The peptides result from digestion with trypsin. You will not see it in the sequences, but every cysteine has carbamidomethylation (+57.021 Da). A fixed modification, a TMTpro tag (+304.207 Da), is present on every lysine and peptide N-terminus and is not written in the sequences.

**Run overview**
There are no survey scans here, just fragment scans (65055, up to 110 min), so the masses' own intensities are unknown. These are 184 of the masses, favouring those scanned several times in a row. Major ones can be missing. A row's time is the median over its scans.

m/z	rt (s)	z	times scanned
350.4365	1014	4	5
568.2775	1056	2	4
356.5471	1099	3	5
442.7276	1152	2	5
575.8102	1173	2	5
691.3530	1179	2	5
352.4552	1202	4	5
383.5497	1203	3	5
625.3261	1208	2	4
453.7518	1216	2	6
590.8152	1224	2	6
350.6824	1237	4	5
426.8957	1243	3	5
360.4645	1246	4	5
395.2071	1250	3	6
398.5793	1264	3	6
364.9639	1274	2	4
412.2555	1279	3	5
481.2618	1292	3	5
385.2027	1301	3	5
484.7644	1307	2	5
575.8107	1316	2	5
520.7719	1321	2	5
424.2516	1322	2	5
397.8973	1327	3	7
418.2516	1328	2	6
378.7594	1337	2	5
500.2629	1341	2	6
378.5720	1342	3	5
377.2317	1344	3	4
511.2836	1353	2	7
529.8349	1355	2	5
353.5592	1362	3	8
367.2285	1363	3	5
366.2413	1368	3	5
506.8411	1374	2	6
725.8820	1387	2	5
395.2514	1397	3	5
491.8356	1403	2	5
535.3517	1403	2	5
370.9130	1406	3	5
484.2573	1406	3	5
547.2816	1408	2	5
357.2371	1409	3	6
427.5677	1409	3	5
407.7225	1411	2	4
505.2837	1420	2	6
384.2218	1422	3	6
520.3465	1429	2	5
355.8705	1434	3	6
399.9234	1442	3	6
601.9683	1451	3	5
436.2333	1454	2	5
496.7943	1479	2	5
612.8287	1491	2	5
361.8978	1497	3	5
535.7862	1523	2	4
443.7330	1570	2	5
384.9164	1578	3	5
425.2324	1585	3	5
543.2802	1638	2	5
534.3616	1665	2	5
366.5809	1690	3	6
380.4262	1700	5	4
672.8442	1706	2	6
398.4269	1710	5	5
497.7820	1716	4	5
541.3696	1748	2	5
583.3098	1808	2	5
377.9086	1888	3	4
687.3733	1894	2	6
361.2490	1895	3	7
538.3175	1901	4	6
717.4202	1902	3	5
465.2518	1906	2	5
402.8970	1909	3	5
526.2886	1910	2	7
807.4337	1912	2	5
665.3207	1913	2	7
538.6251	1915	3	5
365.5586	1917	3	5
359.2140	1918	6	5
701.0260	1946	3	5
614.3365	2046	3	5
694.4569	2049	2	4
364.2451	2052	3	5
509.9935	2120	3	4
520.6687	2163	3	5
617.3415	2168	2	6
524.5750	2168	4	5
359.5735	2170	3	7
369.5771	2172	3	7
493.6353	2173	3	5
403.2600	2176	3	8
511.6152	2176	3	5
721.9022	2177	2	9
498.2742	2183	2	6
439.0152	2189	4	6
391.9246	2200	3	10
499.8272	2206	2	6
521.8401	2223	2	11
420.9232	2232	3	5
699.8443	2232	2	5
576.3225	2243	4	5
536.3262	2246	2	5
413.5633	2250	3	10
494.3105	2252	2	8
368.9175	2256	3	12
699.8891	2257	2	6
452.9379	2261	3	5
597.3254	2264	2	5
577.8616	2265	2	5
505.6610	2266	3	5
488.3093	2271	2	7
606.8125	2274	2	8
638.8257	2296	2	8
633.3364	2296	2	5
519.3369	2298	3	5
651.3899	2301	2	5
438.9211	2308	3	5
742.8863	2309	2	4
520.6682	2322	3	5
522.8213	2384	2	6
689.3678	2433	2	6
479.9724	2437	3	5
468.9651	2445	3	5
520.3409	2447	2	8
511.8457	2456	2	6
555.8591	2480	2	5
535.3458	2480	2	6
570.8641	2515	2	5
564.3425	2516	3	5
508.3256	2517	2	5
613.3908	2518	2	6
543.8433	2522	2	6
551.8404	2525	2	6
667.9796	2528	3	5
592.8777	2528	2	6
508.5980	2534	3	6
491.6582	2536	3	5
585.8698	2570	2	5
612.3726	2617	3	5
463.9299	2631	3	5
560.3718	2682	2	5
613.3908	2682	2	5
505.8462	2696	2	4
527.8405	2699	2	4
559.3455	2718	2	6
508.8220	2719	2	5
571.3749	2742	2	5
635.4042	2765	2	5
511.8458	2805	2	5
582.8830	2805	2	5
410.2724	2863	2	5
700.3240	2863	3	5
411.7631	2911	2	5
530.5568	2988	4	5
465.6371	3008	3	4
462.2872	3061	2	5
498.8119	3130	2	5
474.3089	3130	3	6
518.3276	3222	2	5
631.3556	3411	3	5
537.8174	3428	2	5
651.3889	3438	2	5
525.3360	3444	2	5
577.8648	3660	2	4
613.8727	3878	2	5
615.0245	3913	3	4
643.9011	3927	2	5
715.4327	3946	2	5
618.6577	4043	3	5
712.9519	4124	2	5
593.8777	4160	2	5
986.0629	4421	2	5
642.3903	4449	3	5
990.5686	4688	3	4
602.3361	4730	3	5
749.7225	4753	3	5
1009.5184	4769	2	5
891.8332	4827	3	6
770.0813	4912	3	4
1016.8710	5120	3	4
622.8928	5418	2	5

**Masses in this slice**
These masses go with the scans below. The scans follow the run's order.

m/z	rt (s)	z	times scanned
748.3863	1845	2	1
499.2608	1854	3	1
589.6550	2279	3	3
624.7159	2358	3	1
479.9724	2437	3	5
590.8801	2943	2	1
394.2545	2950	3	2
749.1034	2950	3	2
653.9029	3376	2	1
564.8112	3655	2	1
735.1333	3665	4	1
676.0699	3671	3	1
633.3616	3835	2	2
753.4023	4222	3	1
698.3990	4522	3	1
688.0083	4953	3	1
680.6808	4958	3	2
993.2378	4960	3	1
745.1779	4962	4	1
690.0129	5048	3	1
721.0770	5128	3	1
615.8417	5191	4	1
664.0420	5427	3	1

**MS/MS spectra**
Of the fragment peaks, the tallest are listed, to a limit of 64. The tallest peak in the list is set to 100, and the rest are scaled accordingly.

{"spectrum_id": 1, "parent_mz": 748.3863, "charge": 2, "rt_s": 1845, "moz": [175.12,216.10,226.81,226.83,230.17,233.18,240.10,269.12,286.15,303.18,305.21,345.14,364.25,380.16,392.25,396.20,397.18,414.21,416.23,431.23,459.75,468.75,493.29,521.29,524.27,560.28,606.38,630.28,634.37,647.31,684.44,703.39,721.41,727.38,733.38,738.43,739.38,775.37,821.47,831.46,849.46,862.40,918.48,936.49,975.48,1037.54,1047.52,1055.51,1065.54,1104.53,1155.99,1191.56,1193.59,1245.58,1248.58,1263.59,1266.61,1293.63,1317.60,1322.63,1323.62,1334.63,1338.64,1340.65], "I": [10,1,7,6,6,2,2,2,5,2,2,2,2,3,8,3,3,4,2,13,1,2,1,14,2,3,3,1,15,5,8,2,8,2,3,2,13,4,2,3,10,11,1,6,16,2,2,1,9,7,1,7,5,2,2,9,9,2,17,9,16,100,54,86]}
Matches:
- SELSQSEQQR | 0.99
Identified fragments: 175.12 is y_1, 303.18 is y_2, 431.23 is y_3, 560.28 is y_4, 647.31 is y_5, 775.37 is y_6, 862.40 is y_7, 975.48 is y_8, 1104.53 is y_9, 392.25 is b_1, 521.29 is b_2, 634.37 is b_3, 721.41 is b_4, 849.46 is b_5, 936.49 is b_6, 1065.54 is b_7, 1193.59 is b_8, 286.15 is y_2-NH3, 414.21 is y_3-NH3, 630.28 is y_5-NH3, 703.39 is b_4-H2O, 831.46 is b_5-H2O, 918.48 is b_6-H2O, 1047.52 is b_7-H2O, 364.25 is a_1, 493.29 is a_2, 606.38 is a_3, 821.47 is a_5, 1037.54 is a_7, 739.38 is precursor-H2O 2+, 345.14 is int QSE, 305.21 is cleaved tag

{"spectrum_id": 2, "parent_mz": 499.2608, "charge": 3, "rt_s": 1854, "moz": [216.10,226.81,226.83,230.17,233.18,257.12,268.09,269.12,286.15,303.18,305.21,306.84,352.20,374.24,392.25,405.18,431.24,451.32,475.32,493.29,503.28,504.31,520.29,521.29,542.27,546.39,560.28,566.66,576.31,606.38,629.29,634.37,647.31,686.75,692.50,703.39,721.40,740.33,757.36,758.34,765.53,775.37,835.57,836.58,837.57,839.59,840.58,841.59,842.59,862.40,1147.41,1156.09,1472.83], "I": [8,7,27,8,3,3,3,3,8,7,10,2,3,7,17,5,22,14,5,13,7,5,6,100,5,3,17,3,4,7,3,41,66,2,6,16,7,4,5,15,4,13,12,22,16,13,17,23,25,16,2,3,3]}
The same neutral mass as scan 1, at another charge and at about the same time. The peaks in common include scan 1's b_3, b_4, y_2, y_3, y_4, y_5, y_6 and y_7.
Matches:
- SELSQSEQQR | 0.99
Identified fragments: 303.18 is y_2, 431.24 is y_3, 560.28 is y_4, 647.31 is y_5, 775.37 is y_6, 862.40 is y_7, 392.25 is b_1, 521.29 is b_2, 634.37 is b_3, 721.40 is b_4, 286.15 is y_2-NH3, 542.27 is y_4-H2O, 629.29 is y_5-H2O, 757.36 is y_6-H2O, 758.34 is y_6-NH3, 503.28 is b_2-H2O, 703.39 is b_4-H2O, 493.29 is a_2, 606.38 is a_3, 216.10 is int SQ, 257.12 is int QQ, 305.21 is cleaved tag

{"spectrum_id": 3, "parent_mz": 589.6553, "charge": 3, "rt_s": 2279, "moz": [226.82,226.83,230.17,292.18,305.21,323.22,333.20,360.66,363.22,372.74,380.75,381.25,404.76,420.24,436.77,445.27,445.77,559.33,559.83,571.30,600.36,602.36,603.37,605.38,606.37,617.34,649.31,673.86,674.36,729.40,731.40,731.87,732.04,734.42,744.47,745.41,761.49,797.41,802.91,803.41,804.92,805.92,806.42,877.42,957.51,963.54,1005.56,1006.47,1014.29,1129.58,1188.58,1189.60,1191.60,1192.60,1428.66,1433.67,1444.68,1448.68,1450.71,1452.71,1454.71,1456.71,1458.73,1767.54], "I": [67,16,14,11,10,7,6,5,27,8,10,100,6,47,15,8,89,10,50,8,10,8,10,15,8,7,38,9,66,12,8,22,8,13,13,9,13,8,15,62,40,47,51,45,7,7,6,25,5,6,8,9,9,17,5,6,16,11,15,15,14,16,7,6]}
Matches:
- N(deam)GGDIDEPGKR | 0.99
Identified fragments: 761.49 is y_4, 381.25 is y_4 2+, 445.77 is y_5 2+, 1005.56 is y_6, 559.83 is y_7 2+, 617.34 is y_8 2+, 674.36 is y_10 2+, 420.24 is b_1, 649.31 is b_4, 877.42 is b_6, 1006.47 is b_7, 744.47 is y_4-NH3, 372.74 is y_4-NH3 2+, 436.77 is y_5-H2O 2+, 305.21 is cleaved tag

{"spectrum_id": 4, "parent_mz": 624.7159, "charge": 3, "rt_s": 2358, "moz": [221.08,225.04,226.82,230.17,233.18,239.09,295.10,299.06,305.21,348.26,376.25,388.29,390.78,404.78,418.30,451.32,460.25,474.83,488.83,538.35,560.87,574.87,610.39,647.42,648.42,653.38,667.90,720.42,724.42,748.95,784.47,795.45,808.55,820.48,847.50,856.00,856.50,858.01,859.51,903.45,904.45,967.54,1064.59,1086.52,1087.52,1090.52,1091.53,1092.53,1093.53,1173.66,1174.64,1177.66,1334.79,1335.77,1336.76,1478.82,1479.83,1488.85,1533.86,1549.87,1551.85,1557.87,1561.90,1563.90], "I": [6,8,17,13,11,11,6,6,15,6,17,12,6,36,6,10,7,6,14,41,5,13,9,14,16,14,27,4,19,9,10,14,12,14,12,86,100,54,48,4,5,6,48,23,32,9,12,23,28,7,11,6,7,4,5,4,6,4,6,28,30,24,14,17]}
Matches:
- AKPATAADSK | 0.99
Identified fragments: 451.32 is y_1, 538.35 is y_2, 653.38 is y_3, 724.42 is y_4, 795.45 is y_5, 967.54 is y_7, 1064.59 is y_8, 748.95 is y_9 2+, 376.25 is b_1, 808.55 is b_2, 404.78 is b_2 2+, 488.83 is b_4 2+, 574.87 is b_6 2+, 610.39 is b_7 2+, 1334.79 is b_8, 667.90 is b_8 2+, 348.26 is a_1, 305.21 is cleaved tag

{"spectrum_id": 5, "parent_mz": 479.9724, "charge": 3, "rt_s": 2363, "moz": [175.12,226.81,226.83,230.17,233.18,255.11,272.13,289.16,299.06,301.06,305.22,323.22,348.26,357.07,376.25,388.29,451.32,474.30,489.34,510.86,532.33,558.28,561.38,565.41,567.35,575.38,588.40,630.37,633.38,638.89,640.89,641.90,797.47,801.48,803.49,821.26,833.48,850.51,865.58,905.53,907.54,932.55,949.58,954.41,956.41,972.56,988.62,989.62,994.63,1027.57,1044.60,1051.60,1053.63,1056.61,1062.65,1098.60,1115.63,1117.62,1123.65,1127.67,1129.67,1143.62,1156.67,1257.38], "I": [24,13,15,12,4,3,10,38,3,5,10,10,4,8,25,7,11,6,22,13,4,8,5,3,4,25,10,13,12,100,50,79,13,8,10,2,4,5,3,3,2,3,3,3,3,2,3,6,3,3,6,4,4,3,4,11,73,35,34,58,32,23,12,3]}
Matches:
- AIVKENR | 0.99
Identified fragments: 175.12 is y_1, 289.16 is y_2, 850.51 is y_4, 949.58 is y_5, 1062.65 is y_6, 376.25 is b_1, 489.34 is b_2, 588.40 is b_3, 510.86 is b_4 2+, 575.38 is b_5 2+, 272.13 is y_2-NH3, 833.48 is y_4-NH3, 932.55 is y_5-NH3, 348.26 is a_1, 474.30 is precursor-NH3 3+, 305.22 is cleaved tag

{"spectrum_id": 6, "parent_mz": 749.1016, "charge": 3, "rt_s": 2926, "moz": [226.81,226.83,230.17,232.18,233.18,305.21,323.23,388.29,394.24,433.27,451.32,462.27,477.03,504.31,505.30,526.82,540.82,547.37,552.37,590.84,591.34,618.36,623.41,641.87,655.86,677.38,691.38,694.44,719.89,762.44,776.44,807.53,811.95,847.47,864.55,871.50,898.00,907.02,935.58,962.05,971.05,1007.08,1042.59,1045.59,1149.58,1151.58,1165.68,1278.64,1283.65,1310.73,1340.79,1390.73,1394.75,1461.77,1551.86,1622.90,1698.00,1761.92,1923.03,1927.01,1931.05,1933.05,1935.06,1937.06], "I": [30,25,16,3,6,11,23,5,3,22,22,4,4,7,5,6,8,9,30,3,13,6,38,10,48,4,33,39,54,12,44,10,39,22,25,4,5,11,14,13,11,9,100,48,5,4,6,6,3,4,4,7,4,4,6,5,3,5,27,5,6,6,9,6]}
Matches:
- QNDSEKALQATK | 0.25
- QNDSEKALAQTK | 0.10
- other | 0.65
Two adjacent residues could be the other way round.
Identified fragments under the best match: 451.32 is y_1, 552.37 is y_2, 623.41 is y_3, 864.55 is y_5, 935.58 is y_6, 907.02 is y_11 2+, 433.27 is b_1, 1310.73 is b_6, 655.86 is b_6 2+, 691.38 is b_7 2+, 1622.90 is b_9, 811.95 is b_9 2+, 847.47 is b_10 2+, 898.00 is b_11 2+, 305.21 is cleaved tag

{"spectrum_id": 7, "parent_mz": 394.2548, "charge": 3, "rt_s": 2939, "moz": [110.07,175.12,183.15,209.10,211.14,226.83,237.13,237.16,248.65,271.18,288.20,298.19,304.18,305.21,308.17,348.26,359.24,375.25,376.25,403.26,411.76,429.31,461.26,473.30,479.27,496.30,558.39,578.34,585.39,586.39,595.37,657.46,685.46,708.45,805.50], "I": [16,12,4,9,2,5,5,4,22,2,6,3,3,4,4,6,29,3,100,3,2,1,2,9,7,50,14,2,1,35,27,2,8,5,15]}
Matches:
- APIVHALR | 0.99
Identified fragments: 175.12 is y_1, 288.20 is y_2, 359.24 is y_3, 496.30 is y_4, 248.65 is y_4 2+, 595.37 is y_5, 298.19 is y_5 2+, 708.45 is y_6, 805.50 is y_7, 403.26 is y_7 2+, 376.25 is b_1, 473.30 is b_2, 586.39 is b_3, 685.46 is b_4, 411.76 is b_5 2+, 271.18 is y_2-NH3, 479.27 is y_4-NH3, 578.34 is y_5-NH3, 348.26 is a_1, 558.39 is a_3, 657.46 is a_4, 183.15 is int PI-CO, 209.10 is int HA, 211.14 is int PI, 237.13 is int VH, 308.17 is int VHA, 110.07 is H immonium, 305.21 is cleaved tag

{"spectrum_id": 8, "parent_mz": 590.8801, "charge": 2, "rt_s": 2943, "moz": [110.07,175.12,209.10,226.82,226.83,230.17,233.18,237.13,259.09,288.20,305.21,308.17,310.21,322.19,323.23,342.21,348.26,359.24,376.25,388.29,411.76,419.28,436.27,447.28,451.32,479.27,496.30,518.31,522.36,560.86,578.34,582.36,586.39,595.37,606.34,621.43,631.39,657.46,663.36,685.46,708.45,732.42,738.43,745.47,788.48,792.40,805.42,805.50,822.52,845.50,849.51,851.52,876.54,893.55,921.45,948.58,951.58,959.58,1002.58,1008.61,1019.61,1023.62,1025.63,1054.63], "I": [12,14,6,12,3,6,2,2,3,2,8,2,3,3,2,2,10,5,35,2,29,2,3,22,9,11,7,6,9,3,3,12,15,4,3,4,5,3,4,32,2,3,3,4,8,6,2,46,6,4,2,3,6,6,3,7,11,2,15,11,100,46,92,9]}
The same neutral mass as scan 7, in a different charge state and at about the same time. Recurring here: that scan's b_5 2+, y_1, y_2, y_3, y_4, y_5, y_6 and y_7.
Matches:
- APIVHALR | 0.99
Identified fragments: 175.12 is y_1, 288.20 is y_2, 359.24 is y_3, 496.30 is y_4, 595.37 is y_5, 708.45 is y_6, 805.50 is y_7, 376.25 is b_1, 586.39 is b_3, 685.46 is b_4, 822.52 is b_5, 411.76 is b_5 2+, 893.55 is b_6, 447.28 is b_6 2+, 342.21 is y_3-NH3, 479.27 is y_4-NH3, 578.34 is y_5-NH3, 788.48 is y_7-NH3, 348.26 is a_1, 657.46 is a_4, 582.36 is precursor-NH3 2+, 308.17 is int VHA, 310.21 is int PIV, 322.19 is int HAL, 518.31 is int PIVHA, 631.39 is int PIVHAL, 110.07 is H immonium, 305.21 is cleaved tag

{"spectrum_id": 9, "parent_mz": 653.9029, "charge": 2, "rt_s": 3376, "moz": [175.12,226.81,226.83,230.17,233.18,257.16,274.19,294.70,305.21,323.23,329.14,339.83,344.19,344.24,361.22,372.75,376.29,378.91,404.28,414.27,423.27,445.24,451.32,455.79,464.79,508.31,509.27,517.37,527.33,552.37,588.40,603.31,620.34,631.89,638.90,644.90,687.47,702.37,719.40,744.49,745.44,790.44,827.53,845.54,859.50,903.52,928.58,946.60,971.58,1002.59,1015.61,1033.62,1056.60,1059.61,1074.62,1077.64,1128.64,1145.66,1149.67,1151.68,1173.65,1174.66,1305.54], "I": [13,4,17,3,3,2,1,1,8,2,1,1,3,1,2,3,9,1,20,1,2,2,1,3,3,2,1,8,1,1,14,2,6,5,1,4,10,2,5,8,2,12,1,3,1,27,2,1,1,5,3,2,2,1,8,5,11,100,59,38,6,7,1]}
Matches:
- VIAVGTTSVR | 0.99
Identified fragments: 175.12 is y_1, 274.19 is y_2, 361.22 is y_3, 620.34 is y_6, 719.40 is y_7, 790.44 is y_8, 903.52 is y_9, 404.28 is b_1, 517.37 is b_2, 588.40 is b_3, 687.47 is b_4, 744.49 is b_5, 845.54 is b_6, 1033.62 is b_8, 257.16 is y_2-NH3, 344.19 is y_3-NH3, 445.24 is y_4-NH3, 603.31 is y_6-NH3, 702.37 is y_7-NH3, 827.53 is b_6-H2O, 928.58 is b_7-H2O, 1015.61 is b_8-H2O, 376.29 is a_1, 644.90 is precursor-H2O 2+, 305.21 is cleaved tag

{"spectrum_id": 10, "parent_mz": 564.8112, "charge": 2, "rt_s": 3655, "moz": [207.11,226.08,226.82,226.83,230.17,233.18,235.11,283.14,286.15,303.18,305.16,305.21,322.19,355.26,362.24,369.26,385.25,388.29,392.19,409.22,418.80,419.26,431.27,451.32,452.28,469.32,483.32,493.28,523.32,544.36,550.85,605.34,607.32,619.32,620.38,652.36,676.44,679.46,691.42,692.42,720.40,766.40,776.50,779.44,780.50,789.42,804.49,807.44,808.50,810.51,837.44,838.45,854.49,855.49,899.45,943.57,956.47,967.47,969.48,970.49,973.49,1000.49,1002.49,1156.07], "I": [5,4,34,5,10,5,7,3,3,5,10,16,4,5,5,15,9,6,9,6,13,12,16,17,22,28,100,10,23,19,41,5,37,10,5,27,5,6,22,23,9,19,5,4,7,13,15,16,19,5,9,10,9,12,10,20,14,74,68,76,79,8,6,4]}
Matches:
- GMNLSFR | 0.90
Identified fragments: 322.19 is y_2, 409.22 is y_3, 362.24 is b_1, 493.28 is b_2, 607.32 is b_3, 720.40 is b_4, 807.44 is b_5, 305.16 is y_2-NH3, 392.19 is y_3-NH3, 619.32 is y_5-NH3, 789.42 is b_5-H2O, 779.44 is a_5, 305.21 is cleaved tag

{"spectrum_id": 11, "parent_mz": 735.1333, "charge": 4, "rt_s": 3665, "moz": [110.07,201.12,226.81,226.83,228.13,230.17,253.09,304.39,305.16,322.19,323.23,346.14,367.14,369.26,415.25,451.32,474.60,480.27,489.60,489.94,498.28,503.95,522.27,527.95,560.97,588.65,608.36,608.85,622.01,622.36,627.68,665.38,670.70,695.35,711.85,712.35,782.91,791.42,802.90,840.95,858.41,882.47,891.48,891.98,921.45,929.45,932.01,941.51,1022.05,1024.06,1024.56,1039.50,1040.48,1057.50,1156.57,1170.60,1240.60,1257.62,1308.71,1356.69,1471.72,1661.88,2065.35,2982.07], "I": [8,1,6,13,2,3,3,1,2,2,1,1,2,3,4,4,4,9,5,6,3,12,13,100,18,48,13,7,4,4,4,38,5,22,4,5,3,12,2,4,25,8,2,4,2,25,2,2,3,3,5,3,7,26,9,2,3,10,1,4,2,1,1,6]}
Matches:
- KYWENHDVTVQAYSSAQFR | 0.99
Identified fragments: 322.19 is y_2, 695.35 is y_6, 858.41 is y_7, 929.45 is y_8, 1057.50 is y_9, 1156.57 is y_10, 1257.62 is y_11, 1356.69 is y_12, 1471.72 is y_13, 369.26 is b_1 2+, 665.38 is b_5 2+, 489.60 is b_6 3+, 791.42 is b_7 2+, 527.95 is b_7 3+, 840.95 is b_8 2+, 560.97 is b_8 3+, 891.48 is b_9 2+, 627.68 is b_10 3+, 305.16 is y_2-NH3, 1039.50 is y_9-H2O, 1040.48 is y_9-NH3, 1240.60 is y_11-NH3, 782.91 is b_7-NH3 2+, 882.47 is b_9-H2O 2+, 932.01 is b_10-H2O 2+, 201.12 is int VT, 228.13 is int VQ, 253.09 is int HD, 367.14 is int NHD, 110.07 is H immonium, 489.94 is b_6 3+ isotope, 891.98 is b_9 2+ isotope

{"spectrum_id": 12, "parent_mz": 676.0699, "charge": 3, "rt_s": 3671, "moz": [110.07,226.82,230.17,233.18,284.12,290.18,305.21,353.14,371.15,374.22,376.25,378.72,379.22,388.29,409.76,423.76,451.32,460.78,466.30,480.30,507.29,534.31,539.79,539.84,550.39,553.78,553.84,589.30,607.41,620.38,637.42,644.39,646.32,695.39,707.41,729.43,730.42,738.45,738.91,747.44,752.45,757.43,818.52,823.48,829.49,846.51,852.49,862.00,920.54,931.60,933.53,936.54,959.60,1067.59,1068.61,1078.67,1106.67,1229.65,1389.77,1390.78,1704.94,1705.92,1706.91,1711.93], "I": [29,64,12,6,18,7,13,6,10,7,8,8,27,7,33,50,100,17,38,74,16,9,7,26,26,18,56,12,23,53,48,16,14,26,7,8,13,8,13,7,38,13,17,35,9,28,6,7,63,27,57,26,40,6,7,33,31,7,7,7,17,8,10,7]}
Matches:
- RQTGVIFPADSVK | 0.99
Identified fragments: 451.32 is y_1, 550.39 is y_2, 637.42 is y_3, 752.45 is y_4, 823.48 is y_5, 920.54 is y_6, 460.78 is y_6 2+, 534.31 is y_7 2+, 747.44 is b_4, 374.22 is b_4 2+, 846.51 is b_5, 423.76 is b_5 2+, 959.60 is b_6, 480.30 is b_6 2+, 1106.67 is b_7, 553.84 is b_7 2+, 1389.77 is b_10, 695.39 is b_10 2+, 738.91 is b_11 2+, 729.43 is b_4-H2O, 730.42 is b_4-NH3, 829.49 is b_5-NH3, 818.52 is a_5, 931.60 is a_6, 1078.67 is a_7, 284.12 is int PAD, 371.15 is int PADS, 305.21 is cleaved tag, 1390.78 is b_10 isotope

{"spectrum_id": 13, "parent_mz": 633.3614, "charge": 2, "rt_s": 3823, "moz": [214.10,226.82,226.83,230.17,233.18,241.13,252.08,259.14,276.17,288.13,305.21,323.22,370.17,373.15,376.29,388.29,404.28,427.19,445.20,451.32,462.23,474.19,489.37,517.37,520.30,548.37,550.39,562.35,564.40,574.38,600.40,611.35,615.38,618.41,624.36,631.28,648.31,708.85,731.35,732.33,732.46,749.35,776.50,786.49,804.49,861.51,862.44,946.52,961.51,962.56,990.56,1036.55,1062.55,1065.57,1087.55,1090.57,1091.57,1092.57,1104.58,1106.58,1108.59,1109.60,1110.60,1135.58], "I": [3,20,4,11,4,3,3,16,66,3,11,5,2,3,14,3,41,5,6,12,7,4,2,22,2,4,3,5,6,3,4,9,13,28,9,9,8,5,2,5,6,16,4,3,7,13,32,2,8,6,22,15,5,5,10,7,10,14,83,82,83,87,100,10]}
Matches:
- VITWGETR | 0.99
Identified fragments: 276.17 is y_2, 462.23 is y_4, 648.31 is y_5, 749.35 is y_6, 862.44 is y_7, 404.28 is b_1, 517.37 is b_2, 618.41 is b_3, 804.49 is b_4, 861.51 is b_5, 990.56 is b_6, 259.14 is y_2-NH3, 445.20 is y_4-NH3, 631.28 is y_5-NH3, 731.35 is y_6-H2O, 732.33 is y_6-NH3, 600.40 is b_3-H2O, 786.49 is b_4-H2O, 376.29 is a_1, 489.37 is a_2, 776.50 is a_4, 962.56 is a_6, 624.36 is precursor-H2O 2+, 373.15 is int WGE, 474.19 is int TWGE, 305.21 is cleaved tag

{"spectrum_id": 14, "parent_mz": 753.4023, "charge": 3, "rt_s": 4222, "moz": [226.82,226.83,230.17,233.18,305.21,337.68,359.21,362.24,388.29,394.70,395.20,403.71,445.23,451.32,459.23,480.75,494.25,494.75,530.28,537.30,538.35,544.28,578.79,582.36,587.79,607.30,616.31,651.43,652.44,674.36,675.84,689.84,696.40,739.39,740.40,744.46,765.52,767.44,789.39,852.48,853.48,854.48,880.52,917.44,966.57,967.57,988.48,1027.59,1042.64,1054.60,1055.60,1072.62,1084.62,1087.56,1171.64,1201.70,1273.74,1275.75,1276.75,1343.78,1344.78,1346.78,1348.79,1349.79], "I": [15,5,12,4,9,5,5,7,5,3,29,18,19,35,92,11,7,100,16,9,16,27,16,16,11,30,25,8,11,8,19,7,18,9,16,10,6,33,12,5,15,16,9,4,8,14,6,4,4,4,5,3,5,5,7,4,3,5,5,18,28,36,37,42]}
Matches:
- TMHDQAVSGFIANMK | 0.99
Identified fragments: 451.32 is y_1, 582.36 is y_2, 696.40 is y_3, 767.44 is y_4, 880.52 is y_5, 1027.59 is y_6, 1084.62 is y_7, 1171.64 is y_8, 537.30 is b_2, 674.36 is b_3, 337.68 is b_3 2+, 789.39 is b_4, 395.20 is b_4 2+, 917.44 is b_5, 459.23 is b_5 2+, 988.48 is b_6, 494.75 is b_6 2+, 1087.56 is b_7, 544.28 is b_7 2+, 587.79 is b_8 2+, 616.31 is b_9 2+, 689.84 is b_10 2+, 578.79 is b_8-H2O 2+, 607.30 is b_9-H2O 2+, 305.21 is cleaved tag

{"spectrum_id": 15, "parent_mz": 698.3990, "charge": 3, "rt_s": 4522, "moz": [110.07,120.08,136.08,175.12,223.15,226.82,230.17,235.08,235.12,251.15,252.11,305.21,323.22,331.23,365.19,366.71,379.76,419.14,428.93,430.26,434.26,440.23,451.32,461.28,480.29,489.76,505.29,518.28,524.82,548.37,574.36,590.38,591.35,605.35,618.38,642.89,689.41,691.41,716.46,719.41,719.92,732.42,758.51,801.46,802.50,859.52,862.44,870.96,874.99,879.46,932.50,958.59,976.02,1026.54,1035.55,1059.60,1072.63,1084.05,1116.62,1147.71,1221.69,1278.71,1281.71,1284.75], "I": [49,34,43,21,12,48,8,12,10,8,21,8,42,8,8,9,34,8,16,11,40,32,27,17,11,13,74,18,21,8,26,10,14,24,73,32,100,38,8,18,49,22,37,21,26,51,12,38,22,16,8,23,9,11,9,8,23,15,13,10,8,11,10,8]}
Matches: no reliable match

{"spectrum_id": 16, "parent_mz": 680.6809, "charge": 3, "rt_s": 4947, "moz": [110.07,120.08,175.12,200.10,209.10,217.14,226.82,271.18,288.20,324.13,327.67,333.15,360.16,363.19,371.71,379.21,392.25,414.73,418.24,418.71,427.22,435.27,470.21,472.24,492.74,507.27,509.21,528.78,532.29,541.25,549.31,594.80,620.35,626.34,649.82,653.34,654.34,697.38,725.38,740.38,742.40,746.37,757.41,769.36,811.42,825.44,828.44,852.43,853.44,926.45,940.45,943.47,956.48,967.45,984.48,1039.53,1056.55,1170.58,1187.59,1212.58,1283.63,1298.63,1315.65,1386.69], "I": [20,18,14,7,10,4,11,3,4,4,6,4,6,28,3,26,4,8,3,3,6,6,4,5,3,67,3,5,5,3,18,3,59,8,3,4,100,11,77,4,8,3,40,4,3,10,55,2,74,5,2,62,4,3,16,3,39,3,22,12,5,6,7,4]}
Matches:
- SDFAQMLDAHANFLR | 0.99
Identified fragments: 175.12 is y_1, 288.20 is y_2, 435.27 is y_3, 549.31 is y_4, 620.35 is y_5, 757.41 is y_6, 379.21 is y_6 2+, 828.44 is y_7, 414.73 is y_7 2+, 943.47 is y_8, 472.24 is y_8 2+, 1056.55 is y_9, 528.78 is y_9 2+, 1187.59 is y_10, 1315.65 is y_11, 1386.69 is y_12, 392.25 is b_1, 507.27 is b_2, 654.34 is b_3, 725.38 is b_4, 853.44 is b_5, 984.48 is b_6, 1212.58 is b_8, 1283.63 is b_9, 746.37 is b_11 2+, 271.18 is y_2-NH3, 418.24 is y_3-NH3, 532.29 is y_4-NH3, 740.38 is y_6-NH3, 811.42 is y_7-NH3, 926.45 is y_8-NH3, 1039.53 is y_9-NH3, 1170.58 is y_10-NH3, 1298.63 is y_11-NH3, 649.82 is y_11-NH3 2+, 967.45 is b_6-NH3, 626.34 is a_3, 697.38 is a_4, 825.44 is a_5, 956.48 is a_6, 200.10 is int AQ, 209.10 is int AH, 324.13 is int DAH, 333.15 is int ANF, 360.16 is int MLD, 470.21 is int HANF, 110.07 is H immonium, 120.08 is F immonium

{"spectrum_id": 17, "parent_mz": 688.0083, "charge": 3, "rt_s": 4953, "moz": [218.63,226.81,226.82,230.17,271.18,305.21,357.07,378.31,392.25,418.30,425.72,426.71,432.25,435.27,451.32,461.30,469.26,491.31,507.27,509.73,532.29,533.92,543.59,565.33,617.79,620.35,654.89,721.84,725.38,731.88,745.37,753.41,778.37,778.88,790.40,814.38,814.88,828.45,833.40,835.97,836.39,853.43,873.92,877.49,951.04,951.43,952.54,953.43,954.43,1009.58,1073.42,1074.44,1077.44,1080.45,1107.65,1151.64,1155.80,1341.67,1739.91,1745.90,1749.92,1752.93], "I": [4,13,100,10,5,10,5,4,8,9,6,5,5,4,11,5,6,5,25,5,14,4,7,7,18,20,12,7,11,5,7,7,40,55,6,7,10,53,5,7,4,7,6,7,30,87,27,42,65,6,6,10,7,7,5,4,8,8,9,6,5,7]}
Relative to scan 16, this peptide measures about 21.98 Da heavier. Shared peaks include scan 16's b_1, b_2, b_4, b_5, y_3, y_5 and y_7.
Matches:
- SDFAQMLDAHANFLR, carrying a sodium ion in place of a proton (+21.982 Da) at an undetermined site | 0.90
Identified fragments: 435.27 is y_3, 620.35 is y_5, 828.45 is y_7, 778.37 is y_13 2+, 392.25 is b_1, 507.27 is b_2, 725.38 is b_4, 853.43 is b_5, 721.84 is b_10 2+, 814.38 is b_12 2+, 271.18 is y_2-NH3, 532.29 is y_4-NH3, 305.21 is cleaved tag, 778.88 is y_13 2+ isotope, 814.88 is b_12 2+ isotope

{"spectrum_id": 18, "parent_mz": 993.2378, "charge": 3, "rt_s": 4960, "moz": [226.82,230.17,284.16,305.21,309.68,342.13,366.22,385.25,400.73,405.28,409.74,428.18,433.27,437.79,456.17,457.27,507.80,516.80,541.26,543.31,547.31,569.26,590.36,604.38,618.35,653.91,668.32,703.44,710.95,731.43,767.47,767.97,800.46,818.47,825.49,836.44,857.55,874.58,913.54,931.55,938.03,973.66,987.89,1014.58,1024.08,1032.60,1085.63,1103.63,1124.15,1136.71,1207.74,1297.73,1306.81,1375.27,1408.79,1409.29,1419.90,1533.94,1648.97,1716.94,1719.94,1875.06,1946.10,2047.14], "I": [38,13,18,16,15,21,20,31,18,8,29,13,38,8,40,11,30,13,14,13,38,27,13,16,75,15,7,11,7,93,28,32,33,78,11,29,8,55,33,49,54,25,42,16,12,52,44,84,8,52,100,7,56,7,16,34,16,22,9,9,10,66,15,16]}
Matches:
- QNALSITAPEDNLVAYVGKPIR | 0.99
Identified fragments: 385.25 is y_3, 874.58 is y_5, 437.79 is y_5 2+, 1136.71 is y_7, 1207.74 is y_8, 604.38 is y_8 2+, 1306.81 is y_9, 653.91 is y_9 2+, 1419.90 is y_10, 1533.94 is y_11, 767.47 is y_11 2+, 1648.97 is y_12, 1875.06 is y_14, 938.03 is y_14 2+, 1946.10 is y_15, 2047.14 is y_16, 1024.08 is y_16 2+, 433.27 is b_1, 547.31 is b_2, 618.35 is b_3, 731.43 is b_4, 818.47 is b_5, 931.55 is b_6, 1032.60 is b_7, 1103.63 is b_8, 857.55 is y_5-NH3, 800.46 is b_5-H2O, 913.54 is b_6-H2O, 1014.58 is b_7-H2O, 1085.63 is b_8-H2O, 405.28 is a_1, 590.36 is a_3, 703.44 is a_4, 342.13 is int PED, 456.17 is int PEDN, 569.26 is int PEDNL, 668.32 is int PEDNLV, 305.21 is cleaved tag, 767.97 is y_11 2+ isotope

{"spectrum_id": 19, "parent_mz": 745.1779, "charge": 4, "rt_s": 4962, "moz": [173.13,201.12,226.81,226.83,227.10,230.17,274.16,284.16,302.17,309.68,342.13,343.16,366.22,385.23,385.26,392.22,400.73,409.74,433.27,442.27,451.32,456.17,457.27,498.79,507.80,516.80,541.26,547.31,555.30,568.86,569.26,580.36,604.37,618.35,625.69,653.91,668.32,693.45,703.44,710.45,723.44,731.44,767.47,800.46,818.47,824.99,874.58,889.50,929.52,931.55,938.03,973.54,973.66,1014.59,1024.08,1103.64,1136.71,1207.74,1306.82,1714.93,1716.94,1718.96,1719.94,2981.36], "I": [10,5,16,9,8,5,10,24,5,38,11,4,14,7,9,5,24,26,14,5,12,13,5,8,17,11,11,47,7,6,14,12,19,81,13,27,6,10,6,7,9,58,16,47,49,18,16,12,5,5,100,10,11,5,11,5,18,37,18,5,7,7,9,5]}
Same neutral mass as scan 18, in a different charge state and at about the same time. Shared peaks include scan 18's y_7, y_8, y_8 2+, y_9, y_9 2+, y_11 2+, y_14 2+ and y_16 2+.
Matches:
- QNALSITAPEDNLVAYVGKPIR | 0.99
Identified fragments: 385.26 is y_3, 874.58 is y_5, 1136.71 is y_7, 568.86 is y_7 2+, 1207.74 is y_8, 604.37 is y_8 2+, 1306.82 is y_9, 653.91 is y_9 2+, 710.45 is y_10 2+, 767.47 is y_11 2+, 824.99 is y_12 2+, 889.50 is y_13 2+, 938.03 is y_14 2+, 625.69 is y_14 3+, 1024.08 is y_16 2+, 433.27 is b_1, 547.31 is b_2, 618.35 is b_3, 731.44 is b_4, 818.47 is b_5, 931.55 is b_6, 1103.64 is b_8, 929.52 is y_14-NH3 2+, 800.46 is b_5-H2O, 1014.59 is b_7-H2O, 703.44 is a_4, 173.13 is int LS-CO, 201.12 is int LS, 227.10 is int PE, 284.16 is int SIT-H2O, 302.17 is int SIT, 342.13 is int PED, 343.16 is int DNL, 456.17 is int PEDN, 569.26 is int PEDNL, 668.32 is int PEDNLV

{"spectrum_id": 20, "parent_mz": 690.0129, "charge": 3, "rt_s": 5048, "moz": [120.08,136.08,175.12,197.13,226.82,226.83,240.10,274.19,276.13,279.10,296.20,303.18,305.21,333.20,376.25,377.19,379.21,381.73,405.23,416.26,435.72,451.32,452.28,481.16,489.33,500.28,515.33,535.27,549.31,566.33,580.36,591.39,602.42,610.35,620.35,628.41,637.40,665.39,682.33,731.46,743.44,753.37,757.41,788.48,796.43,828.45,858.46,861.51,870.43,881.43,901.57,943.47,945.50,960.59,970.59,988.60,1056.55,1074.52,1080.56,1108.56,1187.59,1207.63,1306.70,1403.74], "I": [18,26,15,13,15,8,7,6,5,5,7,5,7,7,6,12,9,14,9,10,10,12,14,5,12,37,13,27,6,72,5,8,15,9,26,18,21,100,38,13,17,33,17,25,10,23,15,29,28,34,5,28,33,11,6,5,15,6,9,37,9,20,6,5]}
Against scan 16, the neutral mass is about 28.00 Da heavier. Shared peaks include scan 16's y_4, y_5, y_6, y_6 2+, y_7, y_8, y_9 and y_10. Moved by the same mass: that scan's b_2 to 535.27, b_3 to 682.33, b_4 to 753.37, b_5 to 881.43.
Matches:
- S(fo)DFAQMLDAHANFLR | 0.90
Identified fragments: 175.12 is y_1, 549.31 is y_4, 620.35 is y_5, 757.41 is y_6, 379.21 is y_6 2+, 828.45 is y_7, 943.47 is y_8, 1056.55 is y_9, 1187.59 is y_10, 535.27 is b_2, 682.33 is b_3, 753.37 is b_4, 881.43 is b_5, 120.08 is F immonium, 305.21 is cleaved tag

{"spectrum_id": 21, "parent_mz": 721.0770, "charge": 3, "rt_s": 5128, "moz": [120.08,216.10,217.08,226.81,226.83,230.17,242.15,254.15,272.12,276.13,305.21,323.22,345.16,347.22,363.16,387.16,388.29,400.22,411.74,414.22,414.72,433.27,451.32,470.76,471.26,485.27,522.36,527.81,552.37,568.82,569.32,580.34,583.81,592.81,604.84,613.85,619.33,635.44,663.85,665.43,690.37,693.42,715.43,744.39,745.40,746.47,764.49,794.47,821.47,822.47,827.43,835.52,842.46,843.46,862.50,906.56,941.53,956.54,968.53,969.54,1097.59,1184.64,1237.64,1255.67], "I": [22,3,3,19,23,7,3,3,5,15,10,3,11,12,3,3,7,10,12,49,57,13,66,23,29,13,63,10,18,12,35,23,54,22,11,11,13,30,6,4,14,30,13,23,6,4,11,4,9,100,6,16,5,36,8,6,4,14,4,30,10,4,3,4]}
Matches:
- QFLEFQSAAAELAK | 0.99
Identified fragments: 451.32 is y_1, 522.36 is y_2, 635.44 is y_3, 764.49 is y_4, 835.52 is y_5, 906.56 is y_6, 433.27 is b_1, 580.34 is b_2, 693.42 is b_3, 822.47 is b_4, 969.54 is b_5, 1097.59 is b_6, 1184.64 is b_7, 1255.67 is b_8, 746.47 is y_4-H2O, 1237.64 is b_8-H2O, 665.43 is a_3, 794.47 is a_4, 272.12 is int AAE, 345.16 is int FQS-H2O, 363.16 is int FQS, 120.08 is F immonium, 305.21 is cleaved tag
Likely co-fragmented peptide: EFYVLQSEFYTK (3+, m/z 721.39): 552.37 is y_2, 715.43 is y_3, 744.39 is b_3, 843.46 is b_4, 862.50 is y_4, 956.54 is b_5

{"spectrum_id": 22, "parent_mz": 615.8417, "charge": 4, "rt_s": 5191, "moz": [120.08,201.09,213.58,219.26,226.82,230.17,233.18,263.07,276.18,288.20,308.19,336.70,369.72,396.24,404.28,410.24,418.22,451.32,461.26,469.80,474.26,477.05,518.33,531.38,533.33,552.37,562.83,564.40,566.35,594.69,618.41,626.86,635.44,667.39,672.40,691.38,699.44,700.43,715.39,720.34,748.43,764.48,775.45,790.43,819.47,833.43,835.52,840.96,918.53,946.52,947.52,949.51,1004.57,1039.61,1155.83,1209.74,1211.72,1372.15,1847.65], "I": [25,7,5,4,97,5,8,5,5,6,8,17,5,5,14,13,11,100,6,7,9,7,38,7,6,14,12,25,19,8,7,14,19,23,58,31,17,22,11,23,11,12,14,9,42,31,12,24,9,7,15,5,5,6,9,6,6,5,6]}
Matches:
- VNPGFVLGADM(ox)GFAEAIK | 0.99
Identified fragments: 451.32 is y_1, 564.40 is y_2, 635.44 is y_3, 764.48 is y_4, 835.52 is y_5, 1039.61 is y_7, 404.28 is b_1, 518.33 is b_2, 672.40 is b_4, 819.47 is b_5, 918.53 is b_6, 618.41 is y_3-NH3, 120.08 is F immonium

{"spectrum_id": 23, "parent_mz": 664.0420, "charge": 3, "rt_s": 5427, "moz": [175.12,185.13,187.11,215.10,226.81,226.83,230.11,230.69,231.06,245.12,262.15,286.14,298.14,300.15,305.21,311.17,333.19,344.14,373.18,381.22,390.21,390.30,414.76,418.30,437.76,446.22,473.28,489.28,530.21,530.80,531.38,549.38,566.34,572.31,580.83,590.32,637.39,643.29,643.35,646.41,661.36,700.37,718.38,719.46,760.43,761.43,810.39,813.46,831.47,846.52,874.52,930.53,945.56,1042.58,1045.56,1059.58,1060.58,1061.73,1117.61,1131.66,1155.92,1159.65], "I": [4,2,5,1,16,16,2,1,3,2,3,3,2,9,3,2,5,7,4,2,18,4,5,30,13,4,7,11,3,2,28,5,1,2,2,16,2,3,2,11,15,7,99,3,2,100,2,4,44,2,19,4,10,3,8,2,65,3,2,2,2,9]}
Matches:
- ILN(deam)DLADVLGATVGASR | 0.99
Identified fragments: 175.12 is y_1, 262.15 is y_2, 333.19 is y_3, 390.21 is y_4, 489.28 is y_5, 590.32 is y_6, 661.36 is y_7, 718.38 is y_8, 831.47 is y_9, 930.53 is y_10, 1045.56 is y_11, 418.30 is b_1, 531.38 is b_2, 646.41 is b_3, 761.43 is b_4, 874.52 is b_5, 945.56 is b_6, 1060.58 is b_7, 1159.65 is b_8, 245.12 is y_2-NH3, 373.18 is y_4-NH3, 572.31 is y_6-H2O, 643.35 is y_7-H2O, 700.37 is y_8-H2O, 813.46 is y_9-H2O, 1042.58 is b_7-H2O, 390.30 is a_1, 846.52 is a_5, 1131.66 is a_8, 185.13 is int LA, 187.11 is int DV-CO, 215.10 is int DV, 230.11 is int GAT, 231.06 is int N(deam)D, 286.14 is int ADV, 300.15 is int DLA, 344.14 is int LN(deam)D, 305.21 is cleaved tag

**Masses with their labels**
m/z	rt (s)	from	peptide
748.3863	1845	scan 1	SELSQSEQQR
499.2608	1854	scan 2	SELSQSEQQR
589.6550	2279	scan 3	N(deam)GGDIDEPGKR
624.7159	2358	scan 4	AKPATAADSK
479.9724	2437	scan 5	AIVKENR
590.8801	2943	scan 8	APIVHALR
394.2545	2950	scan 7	APIVHALR
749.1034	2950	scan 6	QNDSEKALQATK (only a guess)
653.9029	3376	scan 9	VIAVGTTSVR
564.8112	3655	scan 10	GMNLSFR
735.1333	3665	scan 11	KYWENHDVTVQAYSSAQFR
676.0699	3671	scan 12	RQTGVIFPADSVK
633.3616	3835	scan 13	VITWGETR
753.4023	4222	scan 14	TMHDQAVSGFIANMK
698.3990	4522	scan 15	unlabelled
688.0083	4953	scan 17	SDFAQMLDAHANFLR with a sodium ion in place of a proton (+21.982 Da); the site is not settled
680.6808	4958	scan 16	SDFAQMLDAHANFLR
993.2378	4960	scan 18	QNALSITAPEDNLVAYVGKPIR
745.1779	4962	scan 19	QNALSITAPEDNLVAYVGKPIR
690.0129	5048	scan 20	S(fo)DFAQMLDAHANFLR
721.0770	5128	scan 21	QFLEFQSAAAELAK
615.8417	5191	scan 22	VNPGFVLGADM(ox)GFAEAIK
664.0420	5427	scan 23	ILN(deam)DLADVLGATVGASR